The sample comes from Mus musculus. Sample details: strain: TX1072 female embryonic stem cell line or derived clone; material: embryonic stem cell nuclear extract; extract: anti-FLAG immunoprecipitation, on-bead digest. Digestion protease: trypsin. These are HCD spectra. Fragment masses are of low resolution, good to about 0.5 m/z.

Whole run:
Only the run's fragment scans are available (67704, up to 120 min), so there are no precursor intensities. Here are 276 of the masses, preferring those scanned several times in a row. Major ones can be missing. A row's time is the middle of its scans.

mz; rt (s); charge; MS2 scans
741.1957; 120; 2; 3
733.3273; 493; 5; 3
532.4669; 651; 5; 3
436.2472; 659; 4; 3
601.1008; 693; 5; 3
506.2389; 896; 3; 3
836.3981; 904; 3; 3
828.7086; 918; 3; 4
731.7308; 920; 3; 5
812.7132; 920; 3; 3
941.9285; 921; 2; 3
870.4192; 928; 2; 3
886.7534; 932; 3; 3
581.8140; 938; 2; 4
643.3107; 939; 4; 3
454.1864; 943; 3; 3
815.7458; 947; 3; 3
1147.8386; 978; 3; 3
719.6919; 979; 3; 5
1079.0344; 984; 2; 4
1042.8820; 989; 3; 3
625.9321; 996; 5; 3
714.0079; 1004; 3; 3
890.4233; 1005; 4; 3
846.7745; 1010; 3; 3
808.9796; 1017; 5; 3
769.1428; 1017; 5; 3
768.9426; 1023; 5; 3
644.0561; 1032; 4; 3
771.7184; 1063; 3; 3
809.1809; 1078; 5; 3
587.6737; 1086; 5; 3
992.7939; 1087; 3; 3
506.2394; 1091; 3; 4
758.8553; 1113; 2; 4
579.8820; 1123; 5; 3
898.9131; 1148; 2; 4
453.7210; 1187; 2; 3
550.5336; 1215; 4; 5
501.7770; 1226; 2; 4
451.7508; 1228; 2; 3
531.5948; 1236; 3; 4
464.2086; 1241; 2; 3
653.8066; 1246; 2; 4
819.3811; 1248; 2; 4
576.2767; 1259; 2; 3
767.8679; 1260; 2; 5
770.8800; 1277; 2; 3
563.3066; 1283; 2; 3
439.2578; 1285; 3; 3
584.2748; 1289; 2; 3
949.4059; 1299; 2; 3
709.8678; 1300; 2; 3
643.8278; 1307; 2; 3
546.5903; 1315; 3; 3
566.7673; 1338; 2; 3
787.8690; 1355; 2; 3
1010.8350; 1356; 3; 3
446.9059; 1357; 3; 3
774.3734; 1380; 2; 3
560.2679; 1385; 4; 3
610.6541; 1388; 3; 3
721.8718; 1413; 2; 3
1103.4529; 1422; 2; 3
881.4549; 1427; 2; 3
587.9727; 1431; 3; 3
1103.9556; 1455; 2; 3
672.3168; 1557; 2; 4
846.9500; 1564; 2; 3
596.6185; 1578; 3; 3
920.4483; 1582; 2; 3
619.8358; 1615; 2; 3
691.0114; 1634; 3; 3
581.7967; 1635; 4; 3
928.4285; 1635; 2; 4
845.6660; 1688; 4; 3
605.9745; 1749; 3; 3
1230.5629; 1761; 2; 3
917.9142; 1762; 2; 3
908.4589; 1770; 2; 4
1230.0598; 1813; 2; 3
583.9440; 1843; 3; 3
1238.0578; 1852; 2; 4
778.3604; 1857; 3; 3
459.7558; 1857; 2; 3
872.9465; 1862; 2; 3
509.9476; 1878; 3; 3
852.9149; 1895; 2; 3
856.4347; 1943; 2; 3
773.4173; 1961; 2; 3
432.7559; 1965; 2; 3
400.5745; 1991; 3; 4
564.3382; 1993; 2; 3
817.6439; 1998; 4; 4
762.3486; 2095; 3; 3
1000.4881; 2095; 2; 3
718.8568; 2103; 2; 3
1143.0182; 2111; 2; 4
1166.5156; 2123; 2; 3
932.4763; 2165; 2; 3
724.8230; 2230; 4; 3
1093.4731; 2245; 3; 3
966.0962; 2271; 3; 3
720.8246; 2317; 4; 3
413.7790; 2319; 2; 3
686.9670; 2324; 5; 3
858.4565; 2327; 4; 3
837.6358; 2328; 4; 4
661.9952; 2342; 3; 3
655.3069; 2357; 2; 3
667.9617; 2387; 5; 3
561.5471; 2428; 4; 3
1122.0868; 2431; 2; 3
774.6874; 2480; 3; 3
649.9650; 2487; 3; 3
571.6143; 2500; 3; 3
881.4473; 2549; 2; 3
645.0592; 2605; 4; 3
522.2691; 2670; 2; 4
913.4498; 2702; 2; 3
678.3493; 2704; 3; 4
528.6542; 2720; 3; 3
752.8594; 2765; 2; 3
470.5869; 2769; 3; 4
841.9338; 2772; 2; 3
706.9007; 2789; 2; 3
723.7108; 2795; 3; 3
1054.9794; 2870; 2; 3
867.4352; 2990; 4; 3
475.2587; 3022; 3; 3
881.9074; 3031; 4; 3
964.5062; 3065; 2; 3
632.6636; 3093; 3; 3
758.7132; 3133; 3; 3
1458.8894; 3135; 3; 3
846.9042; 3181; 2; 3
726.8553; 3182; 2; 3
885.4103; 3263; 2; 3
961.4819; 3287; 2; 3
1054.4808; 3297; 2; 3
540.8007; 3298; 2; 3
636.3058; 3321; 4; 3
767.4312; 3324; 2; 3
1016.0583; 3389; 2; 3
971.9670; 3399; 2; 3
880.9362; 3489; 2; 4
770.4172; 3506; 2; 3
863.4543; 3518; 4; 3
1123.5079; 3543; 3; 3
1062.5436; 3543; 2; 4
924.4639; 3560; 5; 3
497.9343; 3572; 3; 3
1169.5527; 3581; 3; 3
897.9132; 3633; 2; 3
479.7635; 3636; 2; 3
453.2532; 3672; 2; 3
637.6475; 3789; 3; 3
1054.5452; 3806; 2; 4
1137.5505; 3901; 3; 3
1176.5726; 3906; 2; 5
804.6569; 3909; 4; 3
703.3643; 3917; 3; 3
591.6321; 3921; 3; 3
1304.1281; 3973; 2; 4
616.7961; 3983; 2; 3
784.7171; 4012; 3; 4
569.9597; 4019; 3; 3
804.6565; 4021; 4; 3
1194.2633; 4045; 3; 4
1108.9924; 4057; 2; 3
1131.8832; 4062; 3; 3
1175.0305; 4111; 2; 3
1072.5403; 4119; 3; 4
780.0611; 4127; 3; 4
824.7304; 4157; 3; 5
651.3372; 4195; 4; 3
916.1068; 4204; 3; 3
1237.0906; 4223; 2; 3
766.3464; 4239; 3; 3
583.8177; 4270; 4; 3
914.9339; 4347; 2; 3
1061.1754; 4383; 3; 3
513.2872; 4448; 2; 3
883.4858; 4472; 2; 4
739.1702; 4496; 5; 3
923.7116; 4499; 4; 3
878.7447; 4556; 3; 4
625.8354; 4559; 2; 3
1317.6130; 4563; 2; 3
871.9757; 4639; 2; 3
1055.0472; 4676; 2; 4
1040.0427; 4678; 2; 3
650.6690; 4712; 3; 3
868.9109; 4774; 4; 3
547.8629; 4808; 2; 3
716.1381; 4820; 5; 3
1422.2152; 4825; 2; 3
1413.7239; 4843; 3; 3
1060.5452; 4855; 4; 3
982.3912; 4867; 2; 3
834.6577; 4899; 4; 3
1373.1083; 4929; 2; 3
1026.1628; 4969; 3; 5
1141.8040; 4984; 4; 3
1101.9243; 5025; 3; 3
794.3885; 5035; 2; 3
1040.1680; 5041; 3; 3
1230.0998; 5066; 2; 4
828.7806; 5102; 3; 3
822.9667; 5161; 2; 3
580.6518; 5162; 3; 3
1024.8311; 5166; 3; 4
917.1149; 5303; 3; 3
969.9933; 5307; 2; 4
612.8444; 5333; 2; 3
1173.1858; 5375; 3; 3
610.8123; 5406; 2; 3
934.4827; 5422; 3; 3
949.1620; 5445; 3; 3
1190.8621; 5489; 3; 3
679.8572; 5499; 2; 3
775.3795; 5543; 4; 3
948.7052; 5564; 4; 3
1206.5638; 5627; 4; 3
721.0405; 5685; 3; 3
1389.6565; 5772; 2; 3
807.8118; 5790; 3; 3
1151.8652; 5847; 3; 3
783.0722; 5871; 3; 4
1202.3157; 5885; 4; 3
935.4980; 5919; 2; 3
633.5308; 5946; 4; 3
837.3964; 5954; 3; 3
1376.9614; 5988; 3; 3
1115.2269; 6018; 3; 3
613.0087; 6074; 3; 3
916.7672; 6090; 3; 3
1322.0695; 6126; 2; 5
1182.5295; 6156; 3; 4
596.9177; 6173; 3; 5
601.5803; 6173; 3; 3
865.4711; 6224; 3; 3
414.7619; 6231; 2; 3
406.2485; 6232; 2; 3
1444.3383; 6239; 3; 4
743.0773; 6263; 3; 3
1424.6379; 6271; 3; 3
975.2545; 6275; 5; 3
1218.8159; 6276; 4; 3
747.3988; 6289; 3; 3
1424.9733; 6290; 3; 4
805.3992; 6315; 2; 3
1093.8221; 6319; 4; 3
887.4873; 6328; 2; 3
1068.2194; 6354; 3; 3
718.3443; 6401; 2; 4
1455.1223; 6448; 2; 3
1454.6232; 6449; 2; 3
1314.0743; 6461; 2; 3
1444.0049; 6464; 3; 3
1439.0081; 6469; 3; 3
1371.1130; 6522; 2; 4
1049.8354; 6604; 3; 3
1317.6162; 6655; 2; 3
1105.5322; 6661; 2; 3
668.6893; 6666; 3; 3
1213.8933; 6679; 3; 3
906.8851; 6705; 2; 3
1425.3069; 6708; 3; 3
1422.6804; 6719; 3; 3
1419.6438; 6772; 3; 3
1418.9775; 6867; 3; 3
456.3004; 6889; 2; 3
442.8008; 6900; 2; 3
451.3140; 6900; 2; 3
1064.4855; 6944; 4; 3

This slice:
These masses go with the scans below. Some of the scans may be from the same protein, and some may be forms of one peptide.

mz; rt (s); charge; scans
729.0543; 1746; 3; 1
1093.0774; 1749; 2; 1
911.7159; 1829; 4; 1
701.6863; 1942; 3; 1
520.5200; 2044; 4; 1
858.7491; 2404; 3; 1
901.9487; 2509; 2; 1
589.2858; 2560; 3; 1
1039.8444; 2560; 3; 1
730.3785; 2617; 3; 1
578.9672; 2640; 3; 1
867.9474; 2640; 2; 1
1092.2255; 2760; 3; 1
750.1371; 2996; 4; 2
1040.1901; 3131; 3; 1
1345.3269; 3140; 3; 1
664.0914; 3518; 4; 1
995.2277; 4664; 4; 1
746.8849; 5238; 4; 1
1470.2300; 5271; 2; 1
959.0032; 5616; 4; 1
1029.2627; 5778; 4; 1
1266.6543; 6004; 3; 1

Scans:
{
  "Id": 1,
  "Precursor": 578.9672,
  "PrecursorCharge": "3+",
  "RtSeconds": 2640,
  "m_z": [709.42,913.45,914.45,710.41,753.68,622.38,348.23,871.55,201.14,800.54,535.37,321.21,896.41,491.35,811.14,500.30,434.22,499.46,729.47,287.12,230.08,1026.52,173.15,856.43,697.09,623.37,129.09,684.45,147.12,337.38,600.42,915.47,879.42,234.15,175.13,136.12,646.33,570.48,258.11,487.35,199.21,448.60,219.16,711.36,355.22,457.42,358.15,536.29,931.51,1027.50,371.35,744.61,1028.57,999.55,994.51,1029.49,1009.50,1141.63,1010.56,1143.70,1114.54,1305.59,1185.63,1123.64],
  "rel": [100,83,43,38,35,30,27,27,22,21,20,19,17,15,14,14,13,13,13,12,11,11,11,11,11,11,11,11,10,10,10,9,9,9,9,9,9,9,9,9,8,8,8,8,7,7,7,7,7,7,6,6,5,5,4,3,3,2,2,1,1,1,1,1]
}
Candidates, best first:
#1 NDLRIEDGISSTLSSK (confidence 99%)
Marked peaks: 147.12 (y1) | 234.15 (y2) | 321.21 (y3) | 434.22 (y4) | 535.37 (y5) | 622.38 (y6) | 709.42 (y7) | 355.22 (y7^2+) | 879.42 (y9) | 994.51 (y10) | 1123.64 (y11) | 697.09 (y13^2+) | 753.68 (y14^2+) | 811.14 (y15^2+) | 230.08 (b2) | 371.35 (b6^2+) | 856.43 (b7) | 913.45 (b8) | 457.42 (b8^2+) | 1026.52 (b9) | 129.09 (y1-H2O) | 744.61 (y14-H2O^2+) | 896.41 (b8-NH3) | 1009.50 (b9-NH3) | 536.29 (y5 isotope) | 623.37 (y6 isotope) | 710.41 (y7 isotope) | 914.45 (b8 isotope) | 1010.56 (b9-NH3 isotope) | 1027.50 (b9 isotope)

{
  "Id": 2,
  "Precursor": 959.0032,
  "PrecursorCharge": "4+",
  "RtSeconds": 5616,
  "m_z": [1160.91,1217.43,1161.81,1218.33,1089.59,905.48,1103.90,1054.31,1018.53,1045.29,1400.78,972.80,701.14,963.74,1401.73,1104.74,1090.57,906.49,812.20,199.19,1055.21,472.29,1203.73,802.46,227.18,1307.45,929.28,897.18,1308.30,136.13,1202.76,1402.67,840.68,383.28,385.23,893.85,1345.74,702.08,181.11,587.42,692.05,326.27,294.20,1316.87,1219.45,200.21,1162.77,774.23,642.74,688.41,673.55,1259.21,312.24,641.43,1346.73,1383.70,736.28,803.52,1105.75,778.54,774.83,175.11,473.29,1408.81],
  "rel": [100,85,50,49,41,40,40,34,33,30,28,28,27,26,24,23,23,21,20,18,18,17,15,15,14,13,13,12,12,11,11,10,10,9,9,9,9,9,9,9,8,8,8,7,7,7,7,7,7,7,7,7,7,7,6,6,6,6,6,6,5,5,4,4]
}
Candidates, best first:
#1 LLVVTDPRADHQPLTEASYVNLPTIALCNTDSPLR (confidence 99%)
Marked peaks: 175.11 (y1) | 385.23 (y3) | 472.29 (y4) | 587.42 (y5) | 294.20 (y5^2+) | 688.41 (y6) | 802.46 (y7) | 905.48 (y8) | 1018.53 (y9) | 1089.59 (y10) | 1202.76 (y11) | 1400.78 (y13) | 701.14 (y13^2+) | 227.18 (b2) | 326.27 (b3) | 641.43 (b6) | 1345.74 (b12) | 673.55 (b12^2+) | 778.54 (b14^2+) | 893.85 (b16^2+) | 929.28 (b17^2+) | 972.80 (b18^2+) | 1054.31 (b19^2+) | 1103.90 (b20^2+) | 1160.91 (b21^2+) | 1217.43 (b22^2+) | 812.20 (b22^3+) | 1383.70 (y13-NH3) | 963.74 (b18-H2O^2+) | 1045.29 (b19-H2O^2+) | 1307.45 (b24-H2O^2+) | 199.19 (a2) | 136.13 (immonium Y) | 473.29 (y4 isotope) | 803.52 (y7 isotope) | 906.49 (y8 isotope) | 1090.57 (y10 isotope) | 1346.73 (b12 isotope) | 1401.73 (y13 isotope)

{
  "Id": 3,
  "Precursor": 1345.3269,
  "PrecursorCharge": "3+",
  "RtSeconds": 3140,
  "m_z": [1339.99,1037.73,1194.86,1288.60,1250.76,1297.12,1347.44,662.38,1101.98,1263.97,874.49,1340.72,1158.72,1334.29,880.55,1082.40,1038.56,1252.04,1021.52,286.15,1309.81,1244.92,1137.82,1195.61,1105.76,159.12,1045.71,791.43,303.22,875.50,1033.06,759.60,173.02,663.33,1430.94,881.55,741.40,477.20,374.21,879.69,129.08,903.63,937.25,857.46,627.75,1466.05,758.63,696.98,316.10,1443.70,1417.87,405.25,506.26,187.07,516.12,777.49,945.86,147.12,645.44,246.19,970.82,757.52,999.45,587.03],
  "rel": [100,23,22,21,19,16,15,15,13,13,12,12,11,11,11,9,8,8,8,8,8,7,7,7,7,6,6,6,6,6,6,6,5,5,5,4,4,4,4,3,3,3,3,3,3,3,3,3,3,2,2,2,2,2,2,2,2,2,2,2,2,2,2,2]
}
Candidates, best first:
#1 TALFENDKNAAIENDSVKPTRPSSNAIEFPDANCAGVK (confidence 99%)
Marked peaks: 147.12 (y1) | 246.19 (y2) | 303.22 (y3) | 374.21 (y4) | 477.20 (y5) | 662.38 (y7) | 777.49 (y8) | 874.49 (y9) | 1021.52 (y10) | 1037.73 (y20^2+) | 1101.98 (y21^2+) | 1194.86 (y23^2+) | 1252.04 (y24^2+) | 1466.05 (y28^2+) | 173.02 (b2) | 791.43 (b7) | 1288.60 (b12) | 1417.87 (b13) | 1297.12 (b37^3+) | 129.08 (y1-H2O) | 857.46 (y9-NH3) | 1263.97 (b36^3+ or y12) | 663.33 (y7 isotope) | 875.50 (y9 isotope)

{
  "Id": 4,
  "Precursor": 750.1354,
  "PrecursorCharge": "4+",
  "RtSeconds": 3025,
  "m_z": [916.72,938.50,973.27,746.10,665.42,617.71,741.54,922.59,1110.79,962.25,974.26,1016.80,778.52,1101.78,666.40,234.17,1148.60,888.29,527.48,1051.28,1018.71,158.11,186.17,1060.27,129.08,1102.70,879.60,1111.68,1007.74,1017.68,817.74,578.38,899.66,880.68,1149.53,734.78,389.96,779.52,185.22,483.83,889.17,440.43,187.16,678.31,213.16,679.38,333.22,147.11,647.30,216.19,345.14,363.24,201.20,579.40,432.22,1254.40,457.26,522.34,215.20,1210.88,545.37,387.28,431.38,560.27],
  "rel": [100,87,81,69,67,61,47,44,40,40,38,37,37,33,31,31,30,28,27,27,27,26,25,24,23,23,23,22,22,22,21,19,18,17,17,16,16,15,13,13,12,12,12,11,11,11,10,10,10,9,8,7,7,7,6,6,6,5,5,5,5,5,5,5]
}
Candidates, best first:
#1 NASTFLERNDLRIEDGISSTLSSKESK (confidence 99%)
Marked peaks: 147.11 (y1) | 234.17 (y2) | 363.24 (y3) | 578.38 (y5) | 665.42 (y6) | 333.22 (y6^2+) | 778.52 (y7) | 389.96 (y7^2+) | 879.60 (y8) | 440.43 (y8^2+) | 483.83 (y9^2+) | 527.48 (y10^2+) | 617.71 (y17^3+) | 938.50 (y25^3+) | 962.25 (y26^3+) | 186.17 (b2) | 1148.60 (b10) | 888.29 (b15^2+) | 916.72 (b16^2+) | 973.27 (b17^2+) | 1016.80 (b18^2+) | 678.31 (b18^3+) | 1060.27 (b19^2+) | 1110.79 (b20^2+) | 1210.88 (b22^2+) | 1254.40 (b23^2+) | 922.59 (b25^3+) | 129.08 (y1-H2O) | 216.19 (y2-H2O) | 345.14 (y3-H2O) | 560.27 (y5-H2O) | 647.30 (y6-H2O) | 1007.74 (b18-H2O^2+) | 1051.28 (b19-H2O^2+) | 1101.78 (b20-H2O^2+) | 158.11 (a2) | 734.78 (y14^2+ or b20-H2O^3+) | 579.40 (y5 isotope) | 666.40 (y6 isotope) | 779.52 (y7 isotope) | 1149.53 (b10 isotope)

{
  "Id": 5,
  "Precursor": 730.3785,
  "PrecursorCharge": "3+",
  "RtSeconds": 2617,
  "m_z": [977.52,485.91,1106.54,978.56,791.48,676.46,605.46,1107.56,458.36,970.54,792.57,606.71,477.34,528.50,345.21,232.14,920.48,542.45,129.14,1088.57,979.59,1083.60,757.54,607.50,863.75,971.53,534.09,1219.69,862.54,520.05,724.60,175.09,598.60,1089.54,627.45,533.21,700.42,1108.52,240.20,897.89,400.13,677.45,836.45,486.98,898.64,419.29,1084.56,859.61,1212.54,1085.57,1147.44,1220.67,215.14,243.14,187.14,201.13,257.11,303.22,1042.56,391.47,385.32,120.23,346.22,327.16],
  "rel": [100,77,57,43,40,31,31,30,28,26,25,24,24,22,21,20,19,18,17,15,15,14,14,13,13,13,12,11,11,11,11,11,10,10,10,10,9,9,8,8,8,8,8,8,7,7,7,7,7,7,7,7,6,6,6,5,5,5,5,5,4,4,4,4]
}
Candidates, best first:
#1 KQKELGNGDIEGEDAFLLGR (confidence 99%)
Marked peaks: 175.09 (y1) | 232.14 (y2) | 345.21 (y3) | 458.36 (y4) | 605.46 (y5) | 303.22 (y5^2+) | 676.46 (y6) | 791.48 (y7) | 920.48 (y8) | 977.52 (y9) | 1106.54 (y10) | 1219.69 (y11) | 257.11 (b2) | 129.14 (b2^2+) | 385.32 (b3) | 627.45 (b5) | 970.54 (b9) | 485.91 (b9^2+) | 1083.60 (b10) | 542.45 (b10^2+) | 1212.54 (b11) | 606.71 (b11^2+) | 757.54 (b14^2+) | 215.14 (y2-NH3) | 327.16 (y3-H2O) | 1088.57 (y10-H2O) | 240.20 (b2-NH3) | 724.60 (precursor-H2O^3+) | 120.23 (immonium F) | 677.45 (y6 isotope) | 792.57 (y7 isotope) | 971.53 (b9 isotope) | 978.56 (y9 isotope) | 1084.56 (b10 isotope) | 1089.54 (y10-H2O isotope) | 1107.56 (y10 isotope) | 1220.67 (y11 isotope)

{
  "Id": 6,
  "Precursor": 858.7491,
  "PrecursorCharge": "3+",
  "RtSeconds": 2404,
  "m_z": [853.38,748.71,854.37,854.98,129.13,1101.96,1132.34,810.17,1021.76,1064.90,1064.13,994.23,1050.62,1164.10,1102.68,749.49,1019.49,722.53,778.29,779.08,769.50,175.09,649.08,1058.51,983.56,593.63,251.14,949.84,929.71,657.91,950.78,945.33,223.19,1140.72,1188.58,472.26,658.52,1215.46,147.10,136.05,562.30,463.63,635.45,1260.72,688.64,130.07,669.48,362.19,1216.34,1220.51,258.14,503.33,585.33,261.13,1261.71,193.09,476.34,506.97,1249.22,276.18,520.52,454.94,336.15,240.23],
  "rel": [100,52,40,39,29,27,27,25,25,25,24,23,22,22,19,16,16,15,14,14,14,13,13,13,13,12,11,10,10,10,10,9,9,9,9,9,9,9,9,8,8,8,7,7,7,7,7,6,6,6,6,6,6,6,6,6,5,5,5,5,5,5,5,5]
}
Candidates, best first:
#1 RAEDLCHTMKEKLEEEENLTR (confidence 99%)
Marked peaks: 175.09 (y1) | 276.18 (y2) | 503.33 (y4) | 1019.49 (y8) | 1132.34 (y9) | 1260.72 (y10) | 472.26 (b4) | 585.33 (b5) | 463.63 (b8^2+) | 593.63 (b10^2+) | 657.91 (b11^2+) | 778.29 (b13^2+) | 258.14 (y2-H2O) | 769.50 (b13-H2O^2+) | 129.13 (a1) | 1261.71 (y10 isotope)

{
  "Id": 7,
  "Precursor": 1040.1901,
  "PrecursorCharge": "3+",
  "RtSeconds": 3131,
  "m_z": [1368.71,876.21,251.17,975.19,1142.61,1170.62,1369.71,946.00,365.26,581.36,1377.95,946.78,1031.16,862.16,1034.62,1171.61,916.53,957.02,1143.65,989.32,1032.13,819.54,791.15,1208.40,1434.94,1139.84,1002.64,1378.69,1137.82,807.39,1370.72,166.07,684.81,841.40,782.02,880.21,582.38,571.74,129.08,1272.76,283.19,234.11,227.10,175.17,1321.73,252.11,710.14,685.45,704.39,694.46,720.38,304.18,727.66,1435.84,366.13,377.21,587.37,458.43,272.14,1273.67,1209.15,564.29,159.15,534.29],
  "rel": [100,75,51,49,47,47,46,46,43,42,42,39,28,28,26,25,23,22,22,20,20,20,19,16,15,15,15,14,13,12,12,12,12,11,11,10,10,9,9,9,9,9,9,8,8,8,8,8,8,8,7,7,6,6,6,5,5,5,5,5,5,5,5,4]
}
Candidates, best first:
#1 IHNPLEHSELPGKQGLPEPEPVWTEER (confidence 99%)
Marked peaks: 175.17 (y1) | 304.18 (y2) | 534.29 (y4) | 720.38 (y5) | 916.53 (y7) | 1142.61 (y9) | 571.74 (y9^2+) | 1368.71 (y11) | 684.81 (y11^2+) | 975.19 (y17^2+) | 1139.84 (y20^2+) | 1208.40 (y21^2+) | 1272.76 (y22^2+) | 1377.95 (y24^2+) | 1434.94 (y25^2+) | 957.02 (y25^3+) | 1002.64 (y26^3+) | 251.17 (b2) | 365.26 (b3) | 704.39 (b6) | 841.40 (b7) | 1170.62 (b10) | 791.15 (b14^2+) | 876.21 (b16^2+) | 989.32 (b18^2+) | 782.02 (b14-H2O^2+) | 819.54 (y6 or b15^2+) | 1034.62 (precursor-H2O^3+) | 159.15 (immonium W) | 366.13 (b3 isotope) | 1143.65 (y9 isotope) | 1171.61 (b10 isotope) | 1369.71 (y11 isotope)

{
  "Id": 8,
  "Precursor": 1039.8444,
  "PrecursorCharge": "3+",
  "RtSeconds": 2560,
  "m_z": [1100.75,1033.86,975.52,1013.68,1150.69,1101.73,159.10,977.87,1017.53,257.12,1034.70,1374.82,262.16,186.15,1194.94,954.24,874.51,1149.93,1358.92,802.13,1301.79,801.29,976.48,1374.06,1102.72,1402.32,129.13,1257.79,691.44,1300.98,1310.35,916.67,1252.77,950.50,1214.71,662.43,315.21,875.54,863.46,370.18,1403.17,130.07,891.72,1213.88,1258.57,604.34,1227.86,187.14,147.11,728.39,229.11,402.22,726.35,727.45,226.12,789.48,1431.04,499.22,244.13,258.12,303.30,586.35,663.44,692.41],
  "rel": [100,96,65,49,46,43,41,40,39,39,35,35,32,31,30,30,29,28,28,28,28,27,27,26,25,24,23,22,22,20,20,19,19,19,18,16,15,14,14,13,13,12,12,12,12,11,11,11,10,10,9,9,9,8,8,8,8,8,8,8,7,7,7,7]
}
Candidates, best first:
#1 NAAIENDSVKPTRPSSNAIEFPDANCAGVK isolated at M+2 (confidence 75%)
#2 NAAIENDSVKPTRPSSN(deam)AIEFPDANCAGVK isolated at M+1 (confidence 10%)
Marked peaks under the best match: 147.11 (y1) | 303.30 (y3) | 662.43 (y7) | 874.51 (y9) | 1150.69 (y11) | 1194.94 (y23^2+) | 1374.06 (y26^2+) | 954.24 (y27^3+) | 977.87 (y28^3+) | 186.15 (b2) | 257.12 (b3) | 370.18 (b4) | 499.22 (b5) | 728.39 (b7) | 891.72 (b17^2+) | 1227.86 (b23^2+) | 129.13 (y1-H2O or b3^2+) | 229.11 (a3 or y2-NH3) | 663.44 (y7 isotope) | 875.54 (y9 isotope)

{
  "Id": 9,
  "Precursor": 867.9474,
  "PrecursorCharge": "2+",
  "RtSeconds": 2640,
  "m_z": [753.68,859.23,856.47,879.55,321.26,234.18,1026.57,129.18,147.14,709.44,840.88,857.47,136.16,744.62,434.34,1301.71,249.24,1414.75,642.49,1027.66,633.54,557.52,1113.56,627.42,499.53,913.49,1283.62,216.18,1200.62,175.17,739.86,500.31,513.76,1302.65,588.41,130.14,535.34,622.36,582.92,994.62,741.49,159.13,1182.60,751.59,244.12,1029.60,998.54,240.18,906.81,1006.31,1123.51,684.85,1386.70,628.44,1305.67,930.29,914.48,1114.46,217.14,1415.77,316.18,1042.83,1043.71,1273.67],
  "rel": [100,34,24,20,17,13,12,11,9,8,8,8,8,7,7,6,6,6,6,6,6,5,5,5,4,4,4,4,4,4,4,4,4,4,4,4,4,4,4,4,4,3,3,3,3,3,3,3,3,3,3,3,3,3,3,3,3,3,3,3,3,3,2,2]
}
Same neutral mass as scan 1, in a different charge state and at about the same time. Shared peaks include scan 1's y4, y5, y6, y7, y9, y10, y11 and y14^2+.
Candidates, best first:
#1 NDLRIEDGISSTLSSK (confidence 99%)
Marked peaks: 147.14 (y1) | 234.18 (y2) | 321.26 (y3) | 434.34 (y4) | 535.34 (y5) | 622.36 (y6) | 709.44 (y7) | 879.55 (y9) | 994.62 (y10) | 1123.51 (y11) | 753.68 (y14^2+) | 741.49 (b6) | 856.47 (b7) | 913.49 (b8) | 1026.57 (b9) | 1113.56 (b10) | 1200.62 (b11) | 1301.71 (b12) | 1414.75 (b13) | 129.18 (y1-H2O) | 216.18 (y2-H2O) | 1182.60 (b11-H2O) | 1283.62 (b12-H2O) | 998.54 (a9) | 1273.67 (a12) | 859.23 (precursor-H2O^2+) | 857.47 (b7 isotope) | 914.48 (b8 isotope) | 1027.66 (b9 isotope) | 1114.46 (b10 isotope) | 1302.65 (b12 isotope) | 1415.77 (b13 isotope)

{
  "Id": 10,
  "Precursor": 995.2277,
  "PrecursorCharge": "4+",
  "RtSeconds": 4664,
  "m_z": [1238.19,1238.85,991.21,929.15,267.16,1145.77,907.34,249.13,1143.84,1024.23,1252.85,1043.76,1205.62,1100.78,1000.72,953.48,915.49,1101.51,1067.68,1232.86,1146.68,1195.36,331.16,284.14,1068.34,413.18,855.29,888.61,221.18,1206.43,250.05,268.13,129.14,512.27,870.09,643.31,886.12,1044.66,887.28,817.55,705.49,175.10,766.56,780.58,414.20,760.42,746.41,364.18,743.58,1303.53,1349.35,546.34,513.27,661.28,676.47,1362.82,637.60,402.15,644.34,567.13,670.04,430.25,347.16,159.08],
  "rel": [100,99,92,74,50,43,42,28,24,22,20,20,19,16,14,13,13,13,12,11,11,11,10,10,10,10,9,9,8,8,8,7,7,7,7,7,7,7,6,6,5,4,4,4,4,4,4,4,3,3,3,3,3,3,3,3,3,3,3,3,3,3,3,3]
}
Candidates, best first:
#1 EHPWEVMPDLYFYRDPEEIEKEEQAAAEKAVTK (confidence 99%)
Marked peaks: 347.16 (y3) | 546.34 (y5) | 746.41 (y7) | 817.55 (y8) | 888.61 (y9) | 1145.77 (y11) | 766.56 (y14^2+) | 1000.72 (y18^2+) | 915.49 (y23^3+) | 953.48 (y24^3+) | 1024.23 (y26^3+) | 1067.68 (y27^3+) | 1100.78 (y28^3+) | 1143.84 (y29^3+) | 1238.19 (y31^3+) | 267.16 (b2) | 364.18 (b3) | 129.14 (y1-H2O) | 249.13 (b2-H2O) | 661.28 (b5-H2O) | 760.42 (b6-H2O) | 159.08 (immonium W) | 1146.68 (y11 isotope)

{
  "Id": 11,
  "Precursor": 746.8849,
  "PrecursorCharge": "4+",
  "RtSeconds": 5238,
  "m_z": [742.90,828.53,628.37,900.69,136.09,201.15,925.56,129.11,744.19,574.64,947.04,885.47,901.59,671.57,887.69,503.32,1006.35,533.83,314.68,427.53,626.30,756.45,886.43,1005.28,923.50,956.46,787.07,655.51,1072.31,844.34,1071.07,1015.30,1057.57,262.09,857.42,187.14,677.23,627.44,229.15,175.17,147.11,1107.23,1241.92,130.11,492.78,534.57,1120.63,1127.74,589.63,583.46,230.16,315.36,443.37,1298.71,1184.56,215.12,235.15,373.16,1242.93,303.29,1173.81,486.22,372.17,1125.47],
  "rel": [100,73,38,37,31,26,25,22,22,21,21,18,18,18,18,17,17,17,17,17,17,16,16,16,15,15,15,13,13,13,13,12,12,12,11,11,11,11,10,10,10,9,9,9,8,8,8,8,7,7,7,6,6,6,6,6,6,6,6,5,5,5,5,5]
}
Candidates, best first:
#1 RLDELEEATKNLQRAEDELLDLQDK (confidence 99%)
Marked peaks: 147.11 (y1) | 262.09 (y2) | 503.32 (y4) | 844.34 (y7) | 900.69 (y15^2+) | 1015.30 (y17^2+) | 677.23 (y17^3+) | 136.09 (b2^2+) | 756.45 (b6) | 885.47 (b7) | 443.37 (b7^2+) | 956.46 (b8) | 1057.57 (b9) | 1071.07 (b18^2+) | 1127.74 (b19^2+) | 1184.56 (b20^2+) | 1241.92 (b21^2+) | 828.53 (b21^3+) | 947.04 (b24^3+) | 372.17 (y3-H2O) | 373.16 (y3-NH3) | 857.42 (a7) | 129.11 (a1 or y1-H2O) | 787.07 (y13^2+ or y20^3+)

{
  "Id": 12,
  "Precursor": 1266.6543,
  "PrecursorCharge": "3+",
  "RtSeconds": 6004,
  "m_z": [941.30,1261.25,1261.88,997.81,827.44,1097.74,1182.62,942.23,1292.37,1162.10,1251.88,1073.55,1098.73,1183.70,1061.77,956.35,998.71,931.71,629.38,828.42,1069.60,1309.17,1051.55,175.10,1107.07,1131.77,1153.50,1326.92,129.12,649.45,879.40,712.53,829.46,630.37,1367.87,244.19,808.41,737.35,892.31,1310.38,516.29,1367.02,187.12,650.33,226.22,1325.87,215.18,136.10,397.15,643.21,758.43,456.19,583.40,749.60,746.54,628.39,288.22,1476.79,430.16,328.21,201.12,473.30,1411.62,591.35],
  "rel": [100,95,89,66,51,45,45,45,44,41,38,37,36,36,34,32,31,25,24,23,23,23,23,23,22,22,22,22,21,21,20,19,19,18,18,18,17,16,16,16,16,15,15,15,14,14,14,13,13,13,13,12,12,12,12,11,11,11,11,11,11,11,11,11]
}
Candidates, best first:
#1 NLQRAEDELLDLQDKVIQAEGSDSSTLAEIEVLR (confidence 99%)
Marked peaks: 175.10 (y1) | 288.22 (y2) | 516.29 (y4) | 629.38 (y5) | 758.43 (y6) | 1476.79 (y14) | 1073.55 (y20^2+) | 583.40 (b5) | 712.53 (b6) | 956.35 (b8) | 1069.60 (b9) | 1182.62 (b10) | 649.45 (b11^2+) | 941.30 (b16^2+) | 997.81 (b17^2+) | 1061.77 (b18^2+) | 1162.10 (b20^2+) | 1325.87 (b24-H2O^2+) | 328.21 (a3) | 827.44 (b7 or b14^2+) | 1183.70 (b10 isotope)

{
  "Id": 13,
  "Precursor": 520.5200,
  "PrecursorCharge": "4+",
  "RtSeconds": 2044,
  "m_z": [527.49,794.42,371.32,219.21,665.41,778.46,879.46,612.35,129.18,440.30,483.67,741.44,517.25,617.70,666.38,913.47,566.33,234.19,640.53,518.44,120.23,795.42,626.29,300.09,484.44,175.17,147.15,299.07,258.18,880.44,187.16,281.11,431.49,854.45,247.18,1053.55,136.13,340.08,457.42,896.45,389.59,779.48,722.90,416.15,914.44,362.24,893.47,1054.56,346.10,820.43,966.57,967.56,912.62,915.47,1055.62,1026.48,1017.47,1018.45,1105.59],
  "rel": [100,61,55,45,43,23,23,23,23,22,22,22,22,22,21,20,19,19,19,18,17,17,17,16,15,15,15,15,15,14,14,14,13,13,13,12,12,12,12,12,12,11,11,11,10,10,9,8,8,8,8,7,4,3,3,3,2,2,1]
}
Compared with scan 9, the neutral mass is about 344.17 Da heavier. Shared peaks include scan 9's b6, b8, b9, y1 and y2. Shifted by that mass: scan 9's y3 to 665.41 (y6 here), y4 to 778.46 (y7 here), y5 to 879.46 (y8 here), y6 to 966.57 (y9 here), y7 to 1053.55 (y10 here).
Candidates, best first:
#1 NDLRIEDGISSTLSSKESK (confidence 99%)
Marked peaks: 147.15 (y1) | 234.19 (y2) | 665.41 (y6) | 778.46 (y7) | 879.46 (y8) | 440.30 (y8^2+) | 966.57 (y9) | 483.67 (y9^2+) | 1053.55 (y10) | 527.49 (y10^2+) | 617.70 (y17^3+) | 741.44 (b6) | 371.32 (b6^2+) | 913.47 (b8) | 457.42 (b8^2+) | 1026.48 (b9) | 794.42 (b15^2+) | 129.18 (y1-H2O) | 896.45 (b8-NH3) | 612.35 (b5 or y12^2+) | 666.38 (y6 isotope) | 779.48 (y7 isotope) | 880.44 (y8 isotope) | 914.44 (b8 isotope) | 1054.56 (y10 isotope)

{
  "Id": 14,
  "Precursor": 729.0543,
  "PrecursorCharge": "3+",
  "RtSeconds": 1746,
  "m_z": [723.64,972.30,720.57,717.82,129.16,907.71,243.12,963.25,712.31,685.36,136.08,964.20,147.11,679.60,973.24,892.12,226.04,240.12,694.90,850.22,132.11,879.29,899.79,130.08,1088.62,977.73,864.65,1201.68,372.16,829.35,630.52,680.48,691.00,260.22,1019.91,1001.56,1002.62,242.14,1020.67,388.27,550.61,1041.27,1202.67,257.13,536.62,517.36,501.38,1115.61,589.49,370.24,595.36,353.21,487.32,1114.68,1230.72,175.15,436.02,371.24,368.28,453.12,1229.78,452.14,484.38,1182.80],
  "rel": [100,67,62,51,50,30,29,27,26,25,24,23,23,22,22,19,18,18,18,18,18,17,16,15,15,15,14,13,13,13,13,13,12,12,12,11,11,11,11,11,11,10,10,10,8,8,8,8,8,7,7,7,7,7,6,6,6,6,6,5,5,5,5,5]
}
Candidates, best first:
#1 NQEDNKVKDLNQEIEKLK (confidence 99%)
Marked peaks: 147.11 (y1) | 260.22 (y2) | 388.27 (y3) | 517.36 (y4) | 630.52 (y5) | 1001.56 (y8) | 501.38 (y8^2+) | 1114.68 (y9) | 1229.78 (y10) | 679.60 (y11^2+) | 850.22 (y14^2+) | 907.71 (y15^2+) | 972.30 (y16^2+) | 243.12 (b2) | 372.16 (b3) | 487.32 (b4) | 536.62 (b9^2+) | 899.79 (b15^2+) | 1019.91 (b17^2+) | 129.16 (y1-H2O) | 242.14 (y2-H2O) | 370.24 (y3-H2O) | 226.04 (b2-NH3) | 712.31 (b6-NH3) | 963.25 (y16-H2O^2+ or b16^2+)

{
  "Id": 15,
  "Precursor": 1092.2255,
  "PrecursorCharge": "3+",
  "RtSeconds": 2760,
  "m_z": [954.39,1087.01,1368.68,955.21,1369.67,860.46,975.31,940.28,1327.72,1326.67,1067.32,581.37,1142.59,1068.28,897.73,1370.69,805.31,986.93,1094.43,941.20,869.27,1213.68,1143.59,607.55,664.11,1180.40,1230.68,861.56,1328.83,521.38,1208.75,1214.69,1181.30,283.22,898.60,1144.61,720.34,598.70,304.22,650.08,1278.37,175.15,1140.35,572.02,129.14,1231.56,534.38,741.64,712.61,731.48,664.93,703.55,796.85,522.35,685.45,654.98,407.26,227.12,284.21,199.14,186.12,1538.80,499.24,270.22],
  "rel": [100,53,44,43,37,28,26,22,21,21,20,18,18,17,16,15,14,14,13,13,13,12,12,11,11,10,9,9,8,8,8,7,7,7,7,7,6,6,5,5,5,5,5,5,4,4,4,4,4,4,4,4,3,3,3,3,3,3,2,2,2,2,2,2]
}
Compared with scan 7, this peptide measures about 156.11 Da heavier. The peaks in common include scan 7's y1, y2, y4, y5, y9, y9^2+, y11 and y17^2+. Moved by the same mass, divided by the ion's charge: that scan's b2 to 407.26 (b3 here), b3 to 521.38 (b4 here), b6 to 860.46 (b7 here), b10 to 1326.67 (b11 here), b14^2+ to 869.27 (b15^2+ here).
Candidates, best first:
#1 RIHNPLEHSELPGKQGLPEPEPVWTEER (confidence 99%)
Marked peaks: 175.15 (y1) | 304.22 (y2) | 534.38 (y4) | 720.34 (y5) | 1142.59 (y9) | 572.02 (y9^2+) | 1368.68 (y11) | 741.64 (y12^2+) | 1538.80 (y13) | 975.31 (y17^2+) | 270.22 (b2) | 407.26 (b3) | 521.38 (b4) | 731.48 (b6) | 860.46 (b7) | 499.24 (b8^2+) | 1213.68 (b10) | 607.55 (b10^2+) | 1326.67 (b11) | 664.11 (b11^2+) | 712.61 (b12^2+) | 805.31 (b14^2+) | 869.27 (b15^2+) | 897.73 (b16^2+) | 954.39 (b17^2+) | 1067.32 (b19^2+) | 1180.40 (b21^2+) | 1278.37 (b23^2+) | 129.14 (a1) | 522.35 (b4 isotope) | 861.56 (b7 isotope) | 1143.59 (y9 isotope) | 1214.69 (b10 isotope) | 1327.72 (b11 isotope) | 1369.67 (y11 isotope)

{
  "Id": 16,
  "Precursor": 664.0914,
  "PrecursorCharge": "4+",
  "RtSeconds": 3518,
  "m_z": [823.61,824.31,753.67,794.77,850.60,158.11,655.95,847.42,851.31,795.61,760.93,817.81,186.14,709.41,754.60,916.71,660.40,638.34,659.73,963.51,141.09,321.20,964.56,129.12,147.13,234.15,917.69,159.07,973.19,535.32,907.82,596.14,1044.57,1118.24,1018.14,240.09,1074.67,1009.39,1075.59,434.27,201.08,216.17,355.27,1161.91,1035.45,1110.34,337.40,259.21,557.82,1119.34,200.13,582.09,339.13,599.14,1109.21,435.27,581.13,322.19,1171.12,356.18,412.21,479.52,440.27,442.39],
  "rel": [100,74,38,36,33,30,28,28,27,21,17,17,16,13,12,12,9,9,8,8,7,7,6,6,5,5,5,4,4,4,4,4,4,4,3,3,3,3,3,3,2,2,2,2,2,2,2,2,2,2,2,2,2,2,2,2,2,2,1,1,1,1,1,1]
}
Against scan 4, the neutral mass is about 344.18 Da lighter. The peaks in common include scan 4's b2, b16^2+, b17^2+, y1 and y2. Moved by the same mass, divided by the ion's charge: that scan's y6 to 321.20 (y3 here), y7 to 434.27 (y4 here), y8 to 535.32 (y5 here), y10^2+ to 355.27 (y7^2+ here), y25^3+ to 823.61 (y22^3+ here).
Candidates, best first:
#1 NASTFLERNDLRIEDGISSTLSSK (confidence 99%)
Marked peaks: 147.13 (y1) | 234.15 (y2) | 321.20 (y3) | 434.27 (y4) | 535.32 (y5) | 709.41 (y7) | 355.27 (y7^2+) | 753.67 (y14^2+) | 760.93 (y20^3+) | 794.77 (y21^3+) | 823.61 (y22^3+) | 847.42 (y23^3+) | 186.14 (b2) | 916.71 (b16^2+) | 973.19 (b17^2+) | 129.12 (y1-H2O) | 216.17 (y2-H2O) | 158.11 (a2) | 817.81 (y22-H2O^3+ or y22-NH3^3+) | 659.73 (precursor-H2O^4+)

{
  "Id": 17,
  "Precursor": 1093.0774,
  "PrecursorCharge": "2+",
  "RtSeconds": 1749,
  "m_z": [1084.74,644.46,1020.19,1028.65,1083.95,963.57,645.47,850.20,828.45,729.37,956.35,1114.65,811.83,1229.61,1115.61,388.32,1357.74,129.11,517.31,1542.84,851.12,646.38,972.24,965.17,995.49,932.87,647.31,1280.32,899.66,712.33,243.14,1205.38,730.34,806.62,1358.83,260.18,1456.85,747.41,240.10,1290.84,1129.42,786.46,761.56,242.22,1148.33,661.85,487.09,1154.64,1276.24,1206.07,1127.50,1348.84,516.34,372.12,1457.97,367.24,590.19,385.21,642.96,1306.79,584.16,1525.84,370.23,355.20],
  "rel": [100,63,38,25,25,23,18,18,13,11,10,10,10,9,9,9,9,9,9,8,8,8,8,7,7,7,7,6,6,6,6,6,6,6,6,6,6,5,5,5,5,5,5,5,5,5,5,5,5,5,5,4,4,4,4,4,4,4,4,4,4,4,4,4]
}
The same neutral mass as scan 14, at another charge and at about the same time. Shared peaks include scan 14's b17^2+, y2, y3, y4, y9, y10, y14^2+ and y16^2+.
Candidates, best first:
#1 NQEDNKVKDLNQEIEKLK (confidence 99%)
Marked peaks: 260.18 (y2) | 388.32 (y3) | 517.31 (y4) | 1114.65 (y9) | 1229.61 (y10) | 1357.74 (y11) | 1456.85 (y12) | 850.20 (y14^2+) | 972.24 (y16^2+) | 372.12 (b3) | 487.09 (b4) | 729.37 (b6) | 828.45 (b7) | 956.35 (b8) | 1020.19 (b17^2+) | 129.11 (y1-H2O) | 242.22 (y2-H2O) | 370.23 (y3-H2O) | 355.20 (b3-NH3) | 584.16 (b5-NH3) | 712.33 (b6-NH3) | 1083.95 (precursor-H2O^2+) | 730.34 (b6 isotope) | 1358.83 (y11 isotope) | 1457.97 (y12 isotope)

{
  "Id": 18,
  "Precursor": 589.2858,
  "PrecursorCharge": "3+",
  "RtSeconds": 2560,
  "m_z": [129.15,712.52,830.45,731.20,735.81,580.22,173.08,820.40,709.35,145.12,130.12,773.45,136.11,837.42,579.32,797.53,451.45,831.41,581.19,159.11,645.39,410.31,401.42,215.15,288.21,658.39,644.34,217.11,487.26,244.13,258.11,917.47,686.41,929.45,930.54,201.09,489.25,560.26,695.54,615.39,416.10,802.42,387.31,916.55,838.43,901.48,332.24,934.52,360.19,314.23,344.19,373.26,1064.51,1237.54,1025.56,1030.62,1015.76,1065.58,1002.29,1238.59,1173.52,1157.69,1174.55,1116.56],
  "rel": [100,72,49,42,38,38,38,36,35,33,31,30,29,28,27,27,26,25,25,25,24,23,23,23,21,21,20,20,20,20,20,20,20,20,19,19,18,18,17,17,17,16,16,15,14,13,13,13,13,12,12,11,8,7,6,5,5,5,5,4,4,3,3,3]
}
Candidates, best first:
#1 ATDLKDWVQETM(ox)AKN (confidence 99%)
Marked peaks: 332.24 (y3) | 580.22 (y5) | 709.35 (y6) | 837.42 (y7) | 1237.54 (y10) | 797.53 (y13^2+) | 173.08 (b2) | 288.21 (b3) | 830.45 (b7) | 416.10 (b7^2+) | 929.45 (b8) | 244.13 (y2-NH3) | 314.23 (y3-H2O) | 820.40 (y7-NH3) | 410.31 (y7-H2O^2+) | 145.12 (a2) | 373.26 (a4) | 644.34 (b6 or b11^2+) | 159.11 (immonium W) | 831.41 (b7 isotope) | 838.43 (y7 isotope) | 1238.59 (y10 isotope)

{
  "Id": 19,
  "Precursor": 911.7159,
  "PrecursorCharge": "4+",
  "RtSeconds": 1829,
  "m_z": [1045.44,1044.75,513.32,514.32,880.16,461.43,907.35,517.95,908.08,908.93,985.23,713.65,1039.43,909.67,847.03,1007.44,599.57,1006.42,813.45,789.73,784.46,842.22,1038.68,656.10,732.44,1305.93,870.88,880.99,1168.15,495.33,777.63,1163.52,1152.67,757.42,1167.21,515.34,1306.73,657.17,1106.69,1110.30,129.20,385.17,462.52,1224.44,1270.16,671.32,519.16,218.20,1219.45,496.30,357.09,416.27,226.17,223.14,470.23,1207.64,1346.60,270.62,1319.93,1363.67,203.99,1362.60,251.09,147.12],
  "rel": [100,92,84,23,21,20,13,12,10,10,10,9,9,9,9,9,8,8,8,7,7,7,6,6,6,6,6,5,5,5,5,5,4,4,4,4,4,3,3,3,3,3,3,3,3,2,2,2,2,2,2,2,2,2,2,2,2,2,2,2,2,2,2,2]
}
Candidates, best first:
#1 RTGQPMIHIYLDKETGKPKGDATVSYEDPPTAK (confidence 99%)
Marked peaks: 147.12 (y1) | 218.20 (y2) | 416.27 (y4) | 513.32 (y5) | 757.42 (y7) | 1007.44 (y9) | 1106.69 (y10) | 1207.64 (y11) | 1110.30 (y21^2+) | 1224.44 (y23^2+) | 1305.93 (y24^2+) | 671.32 (b6) | 784.46 (b7) | 461.43 (b8^2+) | 517.95 (b9^2+) | 599.57 (b10^2+) | 656.10 (b11^2+) | 713.65 (b12^2+) | 777.63 (b13^2+) | 842.22 (b14^2+) | 985.23 (b17^2+) | 1219.45 (b22^2+) | 847.03 (b23^3+) | 880.16 (b24^3+) | 1044.75 (b28^3+) | 495.33 (y5-H2O) | 907.35 (precursor-H2O^4+) | 514.32 (y5 isotope)

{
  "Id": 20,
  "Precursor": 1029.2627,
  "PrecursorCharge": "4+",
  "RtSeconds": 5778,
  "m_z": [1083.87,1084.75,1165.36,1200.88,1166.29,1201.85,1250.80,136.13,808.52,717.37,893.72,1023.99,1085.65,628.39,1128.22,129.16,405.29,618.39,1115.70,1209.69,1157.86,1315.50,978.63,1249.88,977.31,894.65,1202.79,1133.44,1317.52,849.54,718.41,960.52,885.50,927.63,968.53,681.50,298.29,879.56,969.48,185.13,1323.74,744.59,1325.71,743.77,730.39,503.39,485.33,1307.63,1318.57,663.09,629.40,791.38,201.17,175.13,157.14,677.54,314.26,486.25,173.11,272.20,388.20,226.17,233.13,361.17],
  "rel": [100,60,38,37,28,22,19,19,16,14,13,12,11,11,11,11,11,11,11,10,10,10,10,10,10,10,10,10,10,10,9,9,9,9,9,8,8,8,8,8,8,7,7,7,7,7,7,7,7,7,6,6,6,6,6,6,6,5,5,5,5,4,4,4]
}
Candidates, best first:
#1 KLYPSESYLQNYEVAYPDCSPVHLISEASLVDLNTR (confidence 90%)
Marked peaks: 175.13 (y1) | 503.39 (y4) | 618.39 (y5) | 717.37 (y6) | 1317.52 (y12) | 1083.87 (y20^2+) | 1165.36 (y21^2+) | 1200.88 (y22^2+) | 405.29 (b3) | 968.53 (b8) | 1209.69 (b10) | 1323.74 (b11) | 808.52 (b13^2+) | 893.72 (b15^2+) | 1023.99 (b17^2+) | 157.14 (y1-H2O) | 388.20 (b3-NH3) | 136.13 (immonium Y) | 1318.57 (y12 isotope)

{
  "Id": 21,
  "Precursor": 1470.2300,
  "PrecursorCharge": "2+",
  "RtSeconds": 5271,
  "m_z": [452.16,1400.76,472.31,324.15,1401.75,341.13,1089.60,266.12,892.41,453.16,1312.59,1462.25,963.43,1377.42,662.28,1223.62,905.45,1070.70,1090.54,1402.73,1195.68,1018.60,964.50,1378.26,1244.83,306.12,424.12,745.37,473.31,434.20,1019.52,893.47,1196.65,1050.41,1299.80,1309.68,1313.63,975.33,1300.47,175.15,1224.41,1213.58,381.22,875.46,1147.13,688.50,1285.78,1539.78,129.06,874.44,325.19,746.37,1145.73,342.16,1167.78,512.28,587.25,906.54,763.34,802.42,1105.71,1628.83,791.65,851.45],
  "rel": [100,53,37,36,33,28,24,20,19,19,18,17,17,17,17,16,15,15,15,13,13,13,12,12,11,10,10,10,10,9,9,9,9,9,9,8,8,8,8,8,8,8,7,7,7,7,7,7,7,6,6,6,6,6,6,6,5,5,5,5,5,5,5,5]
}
Compared with scan 2, the neutral mass is about 893.54 Da lighter. Shared peaks include scan 2's y4, y5, y6, y7, y8, y9, y10 and y13. Moved by the same mass: that scan's b12 to 452.16 (b4 here).
Candidates, best first:
#1 ADHQPLTEASYVNLPTIALCNTDSPLR (confidence 99%)
Marked peaks: 175.15 (y1) | 472.31 (y4) | 587.25 (y5) | 688.50 (y6) | 802.42 (y7) | 905.45 (y8) | 1018.60 (y9) | 1089.60 (y10) | 1400.76 (y13) | 1244.83 (y23^2+) | 1377.42 (y25^2+) | 324.15 (b3) | 452.16 (b4) | 662.28 (b6) | 763.34 (b7) | 892.41 (b8) | 963.43 (b9) | 1050.41 (b10) | 1213.58 (b11) | 1312.59 (b12) | 1539.78 (b14) | 1285.78 (y12-H2O) | 1299.80 (y24-H2O^2+) | 306.12 (b3-H2O) | 434.20 (b4-H2O) | 745.37 (b7-H2O) | 874.44 (b8-H2O) | 875.46 (b8-NH3) | 1195.68 (b11-H2O) | 424.12 (a4) | 453.16 (b4 isotope) | 473.31 (y4 isotope) | 893.47 (b8 isotope) | 906.54 (y8 isotope) | 964.50 (b9 isotope) | 1019.52 (y9 isotope) | 1090.54 (y10 isotope) | 1196.65 (b11-H2O isotope) | 1313.63 (b12 isotope) | 1401.75 (y13 isotope)

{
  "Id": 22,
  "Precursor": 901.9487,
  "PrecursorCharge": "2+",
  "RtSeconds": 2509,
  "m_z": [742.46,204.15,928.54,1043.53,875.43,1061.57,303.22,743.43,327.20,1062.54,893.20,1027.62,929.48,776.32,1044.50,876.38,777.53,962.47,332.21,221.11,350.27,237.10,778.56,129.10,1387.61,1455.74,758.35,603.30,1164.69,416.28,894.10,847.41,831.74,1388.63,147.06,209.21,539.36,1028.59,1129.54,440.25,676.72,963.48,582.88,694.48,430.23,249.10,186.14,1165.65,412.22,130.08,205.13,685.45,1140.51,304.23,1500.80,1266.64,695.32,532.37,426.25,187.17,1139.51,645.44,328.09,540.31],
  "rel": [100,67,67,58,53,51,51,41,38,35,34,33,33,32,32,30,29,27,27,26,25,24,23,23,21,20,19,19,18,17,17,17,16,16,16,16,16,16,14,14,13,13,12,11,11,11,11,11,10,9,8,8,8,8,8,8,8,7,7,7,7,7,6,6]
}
Candidates, best first:
#1 TFSDSTHVSVPNDIVGK (confidence 99%)
Marked peaks: 147.06 (y1) | 204.15 (y2) | 303.22 (y3) | 416.28 (y4) | 645.44 (y6) | 742.46 (y7) | 928.54 (y9) | 1027.62 (y10) | 1164.69 (y11) | 582.88 (y11^2+) | 249.10 (b2) | 776.32 (b7) | 875.43 (b8) | 962.47 (b9) | 1061.57 (b10) | 1387.61 (b13) | 694.48 (b13^2+) | 1500.80 (b14) | 129.10 (y1-H2O) | 186.14 (y2-H2O) | 412.22 (y8-H2O^2+) | 758.35 (b7-H2O) | 1043.53 (b10-H2O) | 1140.51 (b11-H2O) | 221.11 (a2) | 847.41 (a8) | 893.20 (precursor-H2O^2+) | 743.43 (y7 isotope) | 876.38 (b8 isotope) | 929.48 (y9 isotope) | 963.48 (b9 isotope) | 1028.59 (y10 isotope) | 1044.50 (b10-H2O isotope) | 1062.54 (b10 isotope) | 1165.65 (y11 isotope) | 1388.63 (b13 isotope)

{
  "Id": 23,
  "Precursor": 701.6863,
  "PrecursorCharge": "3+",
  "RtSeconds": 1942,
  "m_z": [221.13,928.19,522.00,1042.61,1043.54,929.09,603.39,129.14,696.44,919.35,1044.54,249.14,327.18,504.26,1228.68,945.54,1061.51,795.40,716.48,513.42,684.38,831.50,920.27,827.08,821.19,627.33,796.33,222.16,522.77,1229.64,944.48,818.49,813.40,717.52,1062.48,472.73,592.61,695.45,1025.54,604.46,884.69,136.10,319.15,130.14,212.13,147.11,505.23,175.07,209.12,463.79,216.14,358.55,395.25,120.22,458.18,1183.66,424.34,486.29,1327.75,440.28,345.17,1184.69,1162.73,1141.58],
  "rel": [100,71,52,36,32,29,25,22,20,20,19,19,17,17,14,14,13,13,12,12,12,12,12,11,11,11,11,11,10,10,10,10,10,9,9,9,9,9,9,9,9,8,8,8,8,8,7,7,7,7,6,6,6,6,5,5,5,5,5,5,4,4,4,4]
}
Compared with scan 22, this peptide measures about 300.15 Da heavier. The peaks in common include scan 22's b2, b10 and y1. Moved by the same mass: that scan's y2 to 504.26 (y5 here), y3 to 603.39 (y6 here), y4 to 716.48 (y7 here), y6 to 945.54 (y9 here), y7 to 1042.61 (y10 here).
Candidates, best first:
#1 TFSDSTHVSVPNDIVGKGDK (confidence 99%)
Marked peaks: 147.11 (y1) | 319.15 (y3) | 504.26 (y5) | 603.39 (y6) | 716.48 (y7) | 831.50 (y8) | 945.54 (y9) | 1042.61 (y10) | 522.00 (y10^2+) | 1141.58 (y11) | 1228.68 (y12) | 1327.75 (y13) | 827.08 (y16^2+) | 884.69 (y17^2+) | 928.19 (y18^2+) | 249.14 (b2) | 1061.51 (b10) | 129.14 (y1-H2O) | 486.29 (y5-H2O) | 813.40 (y8-H2O) | 1025.54 (y10-NH3) | 944.48 (b9-H2O) | 221.13 (a2) | 120.22 (immonium F) | 505.23 (y5 isotope) | 604.46 (y6 isotope) | 1062.48 (b10 isotope) | 1229.64 (y12 isotope)

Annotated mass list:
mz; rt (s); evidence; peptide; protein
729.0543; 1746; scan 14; NQEDNKVKDLNQEIEKLK; Luzp1
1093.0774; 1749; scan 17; NQEDNKVKDLNQEIEKLK; Luzp1
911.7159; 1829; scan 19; RTGQPMIHIYLDKETGKPKGDATVSYEDPPTAK; Ewsr1
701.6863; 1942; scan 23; TFSDSTHVSVPNDIVGKGDK; Luzp1
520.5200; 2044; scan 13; NDLRIEDGISSTLSSKESK; Luzp1
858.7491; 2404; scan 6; RAEDLCHTMKEKLEEEENLTR; Luzp1
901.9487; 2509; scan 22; TFSDSTHVSVPNDIVGK; Luzp1
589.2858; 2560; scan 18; ATDLKDWVQETM(ox)AKN; Hp
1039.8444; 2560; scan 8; NAAIENDSVKPTRPSSNAIEFPDANCAGVK isolated at M+2 (uncertain); Luzp1
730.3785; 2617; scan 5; KQKELGNGDIEGEDAFLLGR; Luzp1
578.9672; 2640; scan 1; NDLRIEDGISSTLSSK; Luzp1
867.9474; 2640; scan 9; NDLRIEDGISSTLSSK; Luzp1
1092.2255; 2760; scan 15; RIHNPLEHSELPGKQGLPEPEPVWTEER; Luzp1
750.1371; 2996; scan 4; NASTFLERNDLRIEDGISSTLSSKESK; Luzp1
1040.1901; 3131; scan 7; IHNPLEHSELPGKQGLPEPEPVWTEER; Luzp1
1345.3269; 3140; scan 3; TALFENDKNAAIENDSVKPTRPSSNAIEFPDANCAGVK; Luzp1
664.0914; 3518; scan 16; NASTFLERNDLRIEDGISSTLSSK; Luzp1
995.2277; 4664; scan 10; EHPWEVMPDLYFYRDPEEIEKEEQAAAEKAVTK; Rpsa
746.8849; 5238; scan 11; RLDELEEATKNLQRAEDELLDLQDK; Luzp1
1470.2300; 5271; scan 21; ADHQPLTEASYVNLPTIALCNTDSPLR; Rpsa
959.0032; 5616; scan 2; LLVVTDPRADHQPLTEASYVNLPTIALCNTDSPLR; Rpsa
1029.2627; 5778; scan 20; KLYPSESYLQNYEVAYPDCSPVHLISEASLVDLNTR; Mtarc2
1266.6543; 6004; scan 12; NLQRAEDELLDLQDKVIQAEGSDSSTLAEIEVLR; Luzp1

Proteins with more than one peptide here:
- Scans 1, 3, 4, 5, 6, 7, 8, 9, 11, 12, 13, 14, 15, 16, 17, 22 and 23: 15 peptides of Leucine zipper protein 1 (Luzp1, Q8R4U7). These scans cover residues 26-69, 84-104, 231-257, 283-300, 350-369, 511-530, 703-740 and 1030-1057 of its 1068 residues.
- Scans 2, 10 and 21: 3 peptides of Small ribosomal subunit protein uS2 (Rpsa, P14206). These scans cover residues 121-155 and 192-224 of its 295 residues.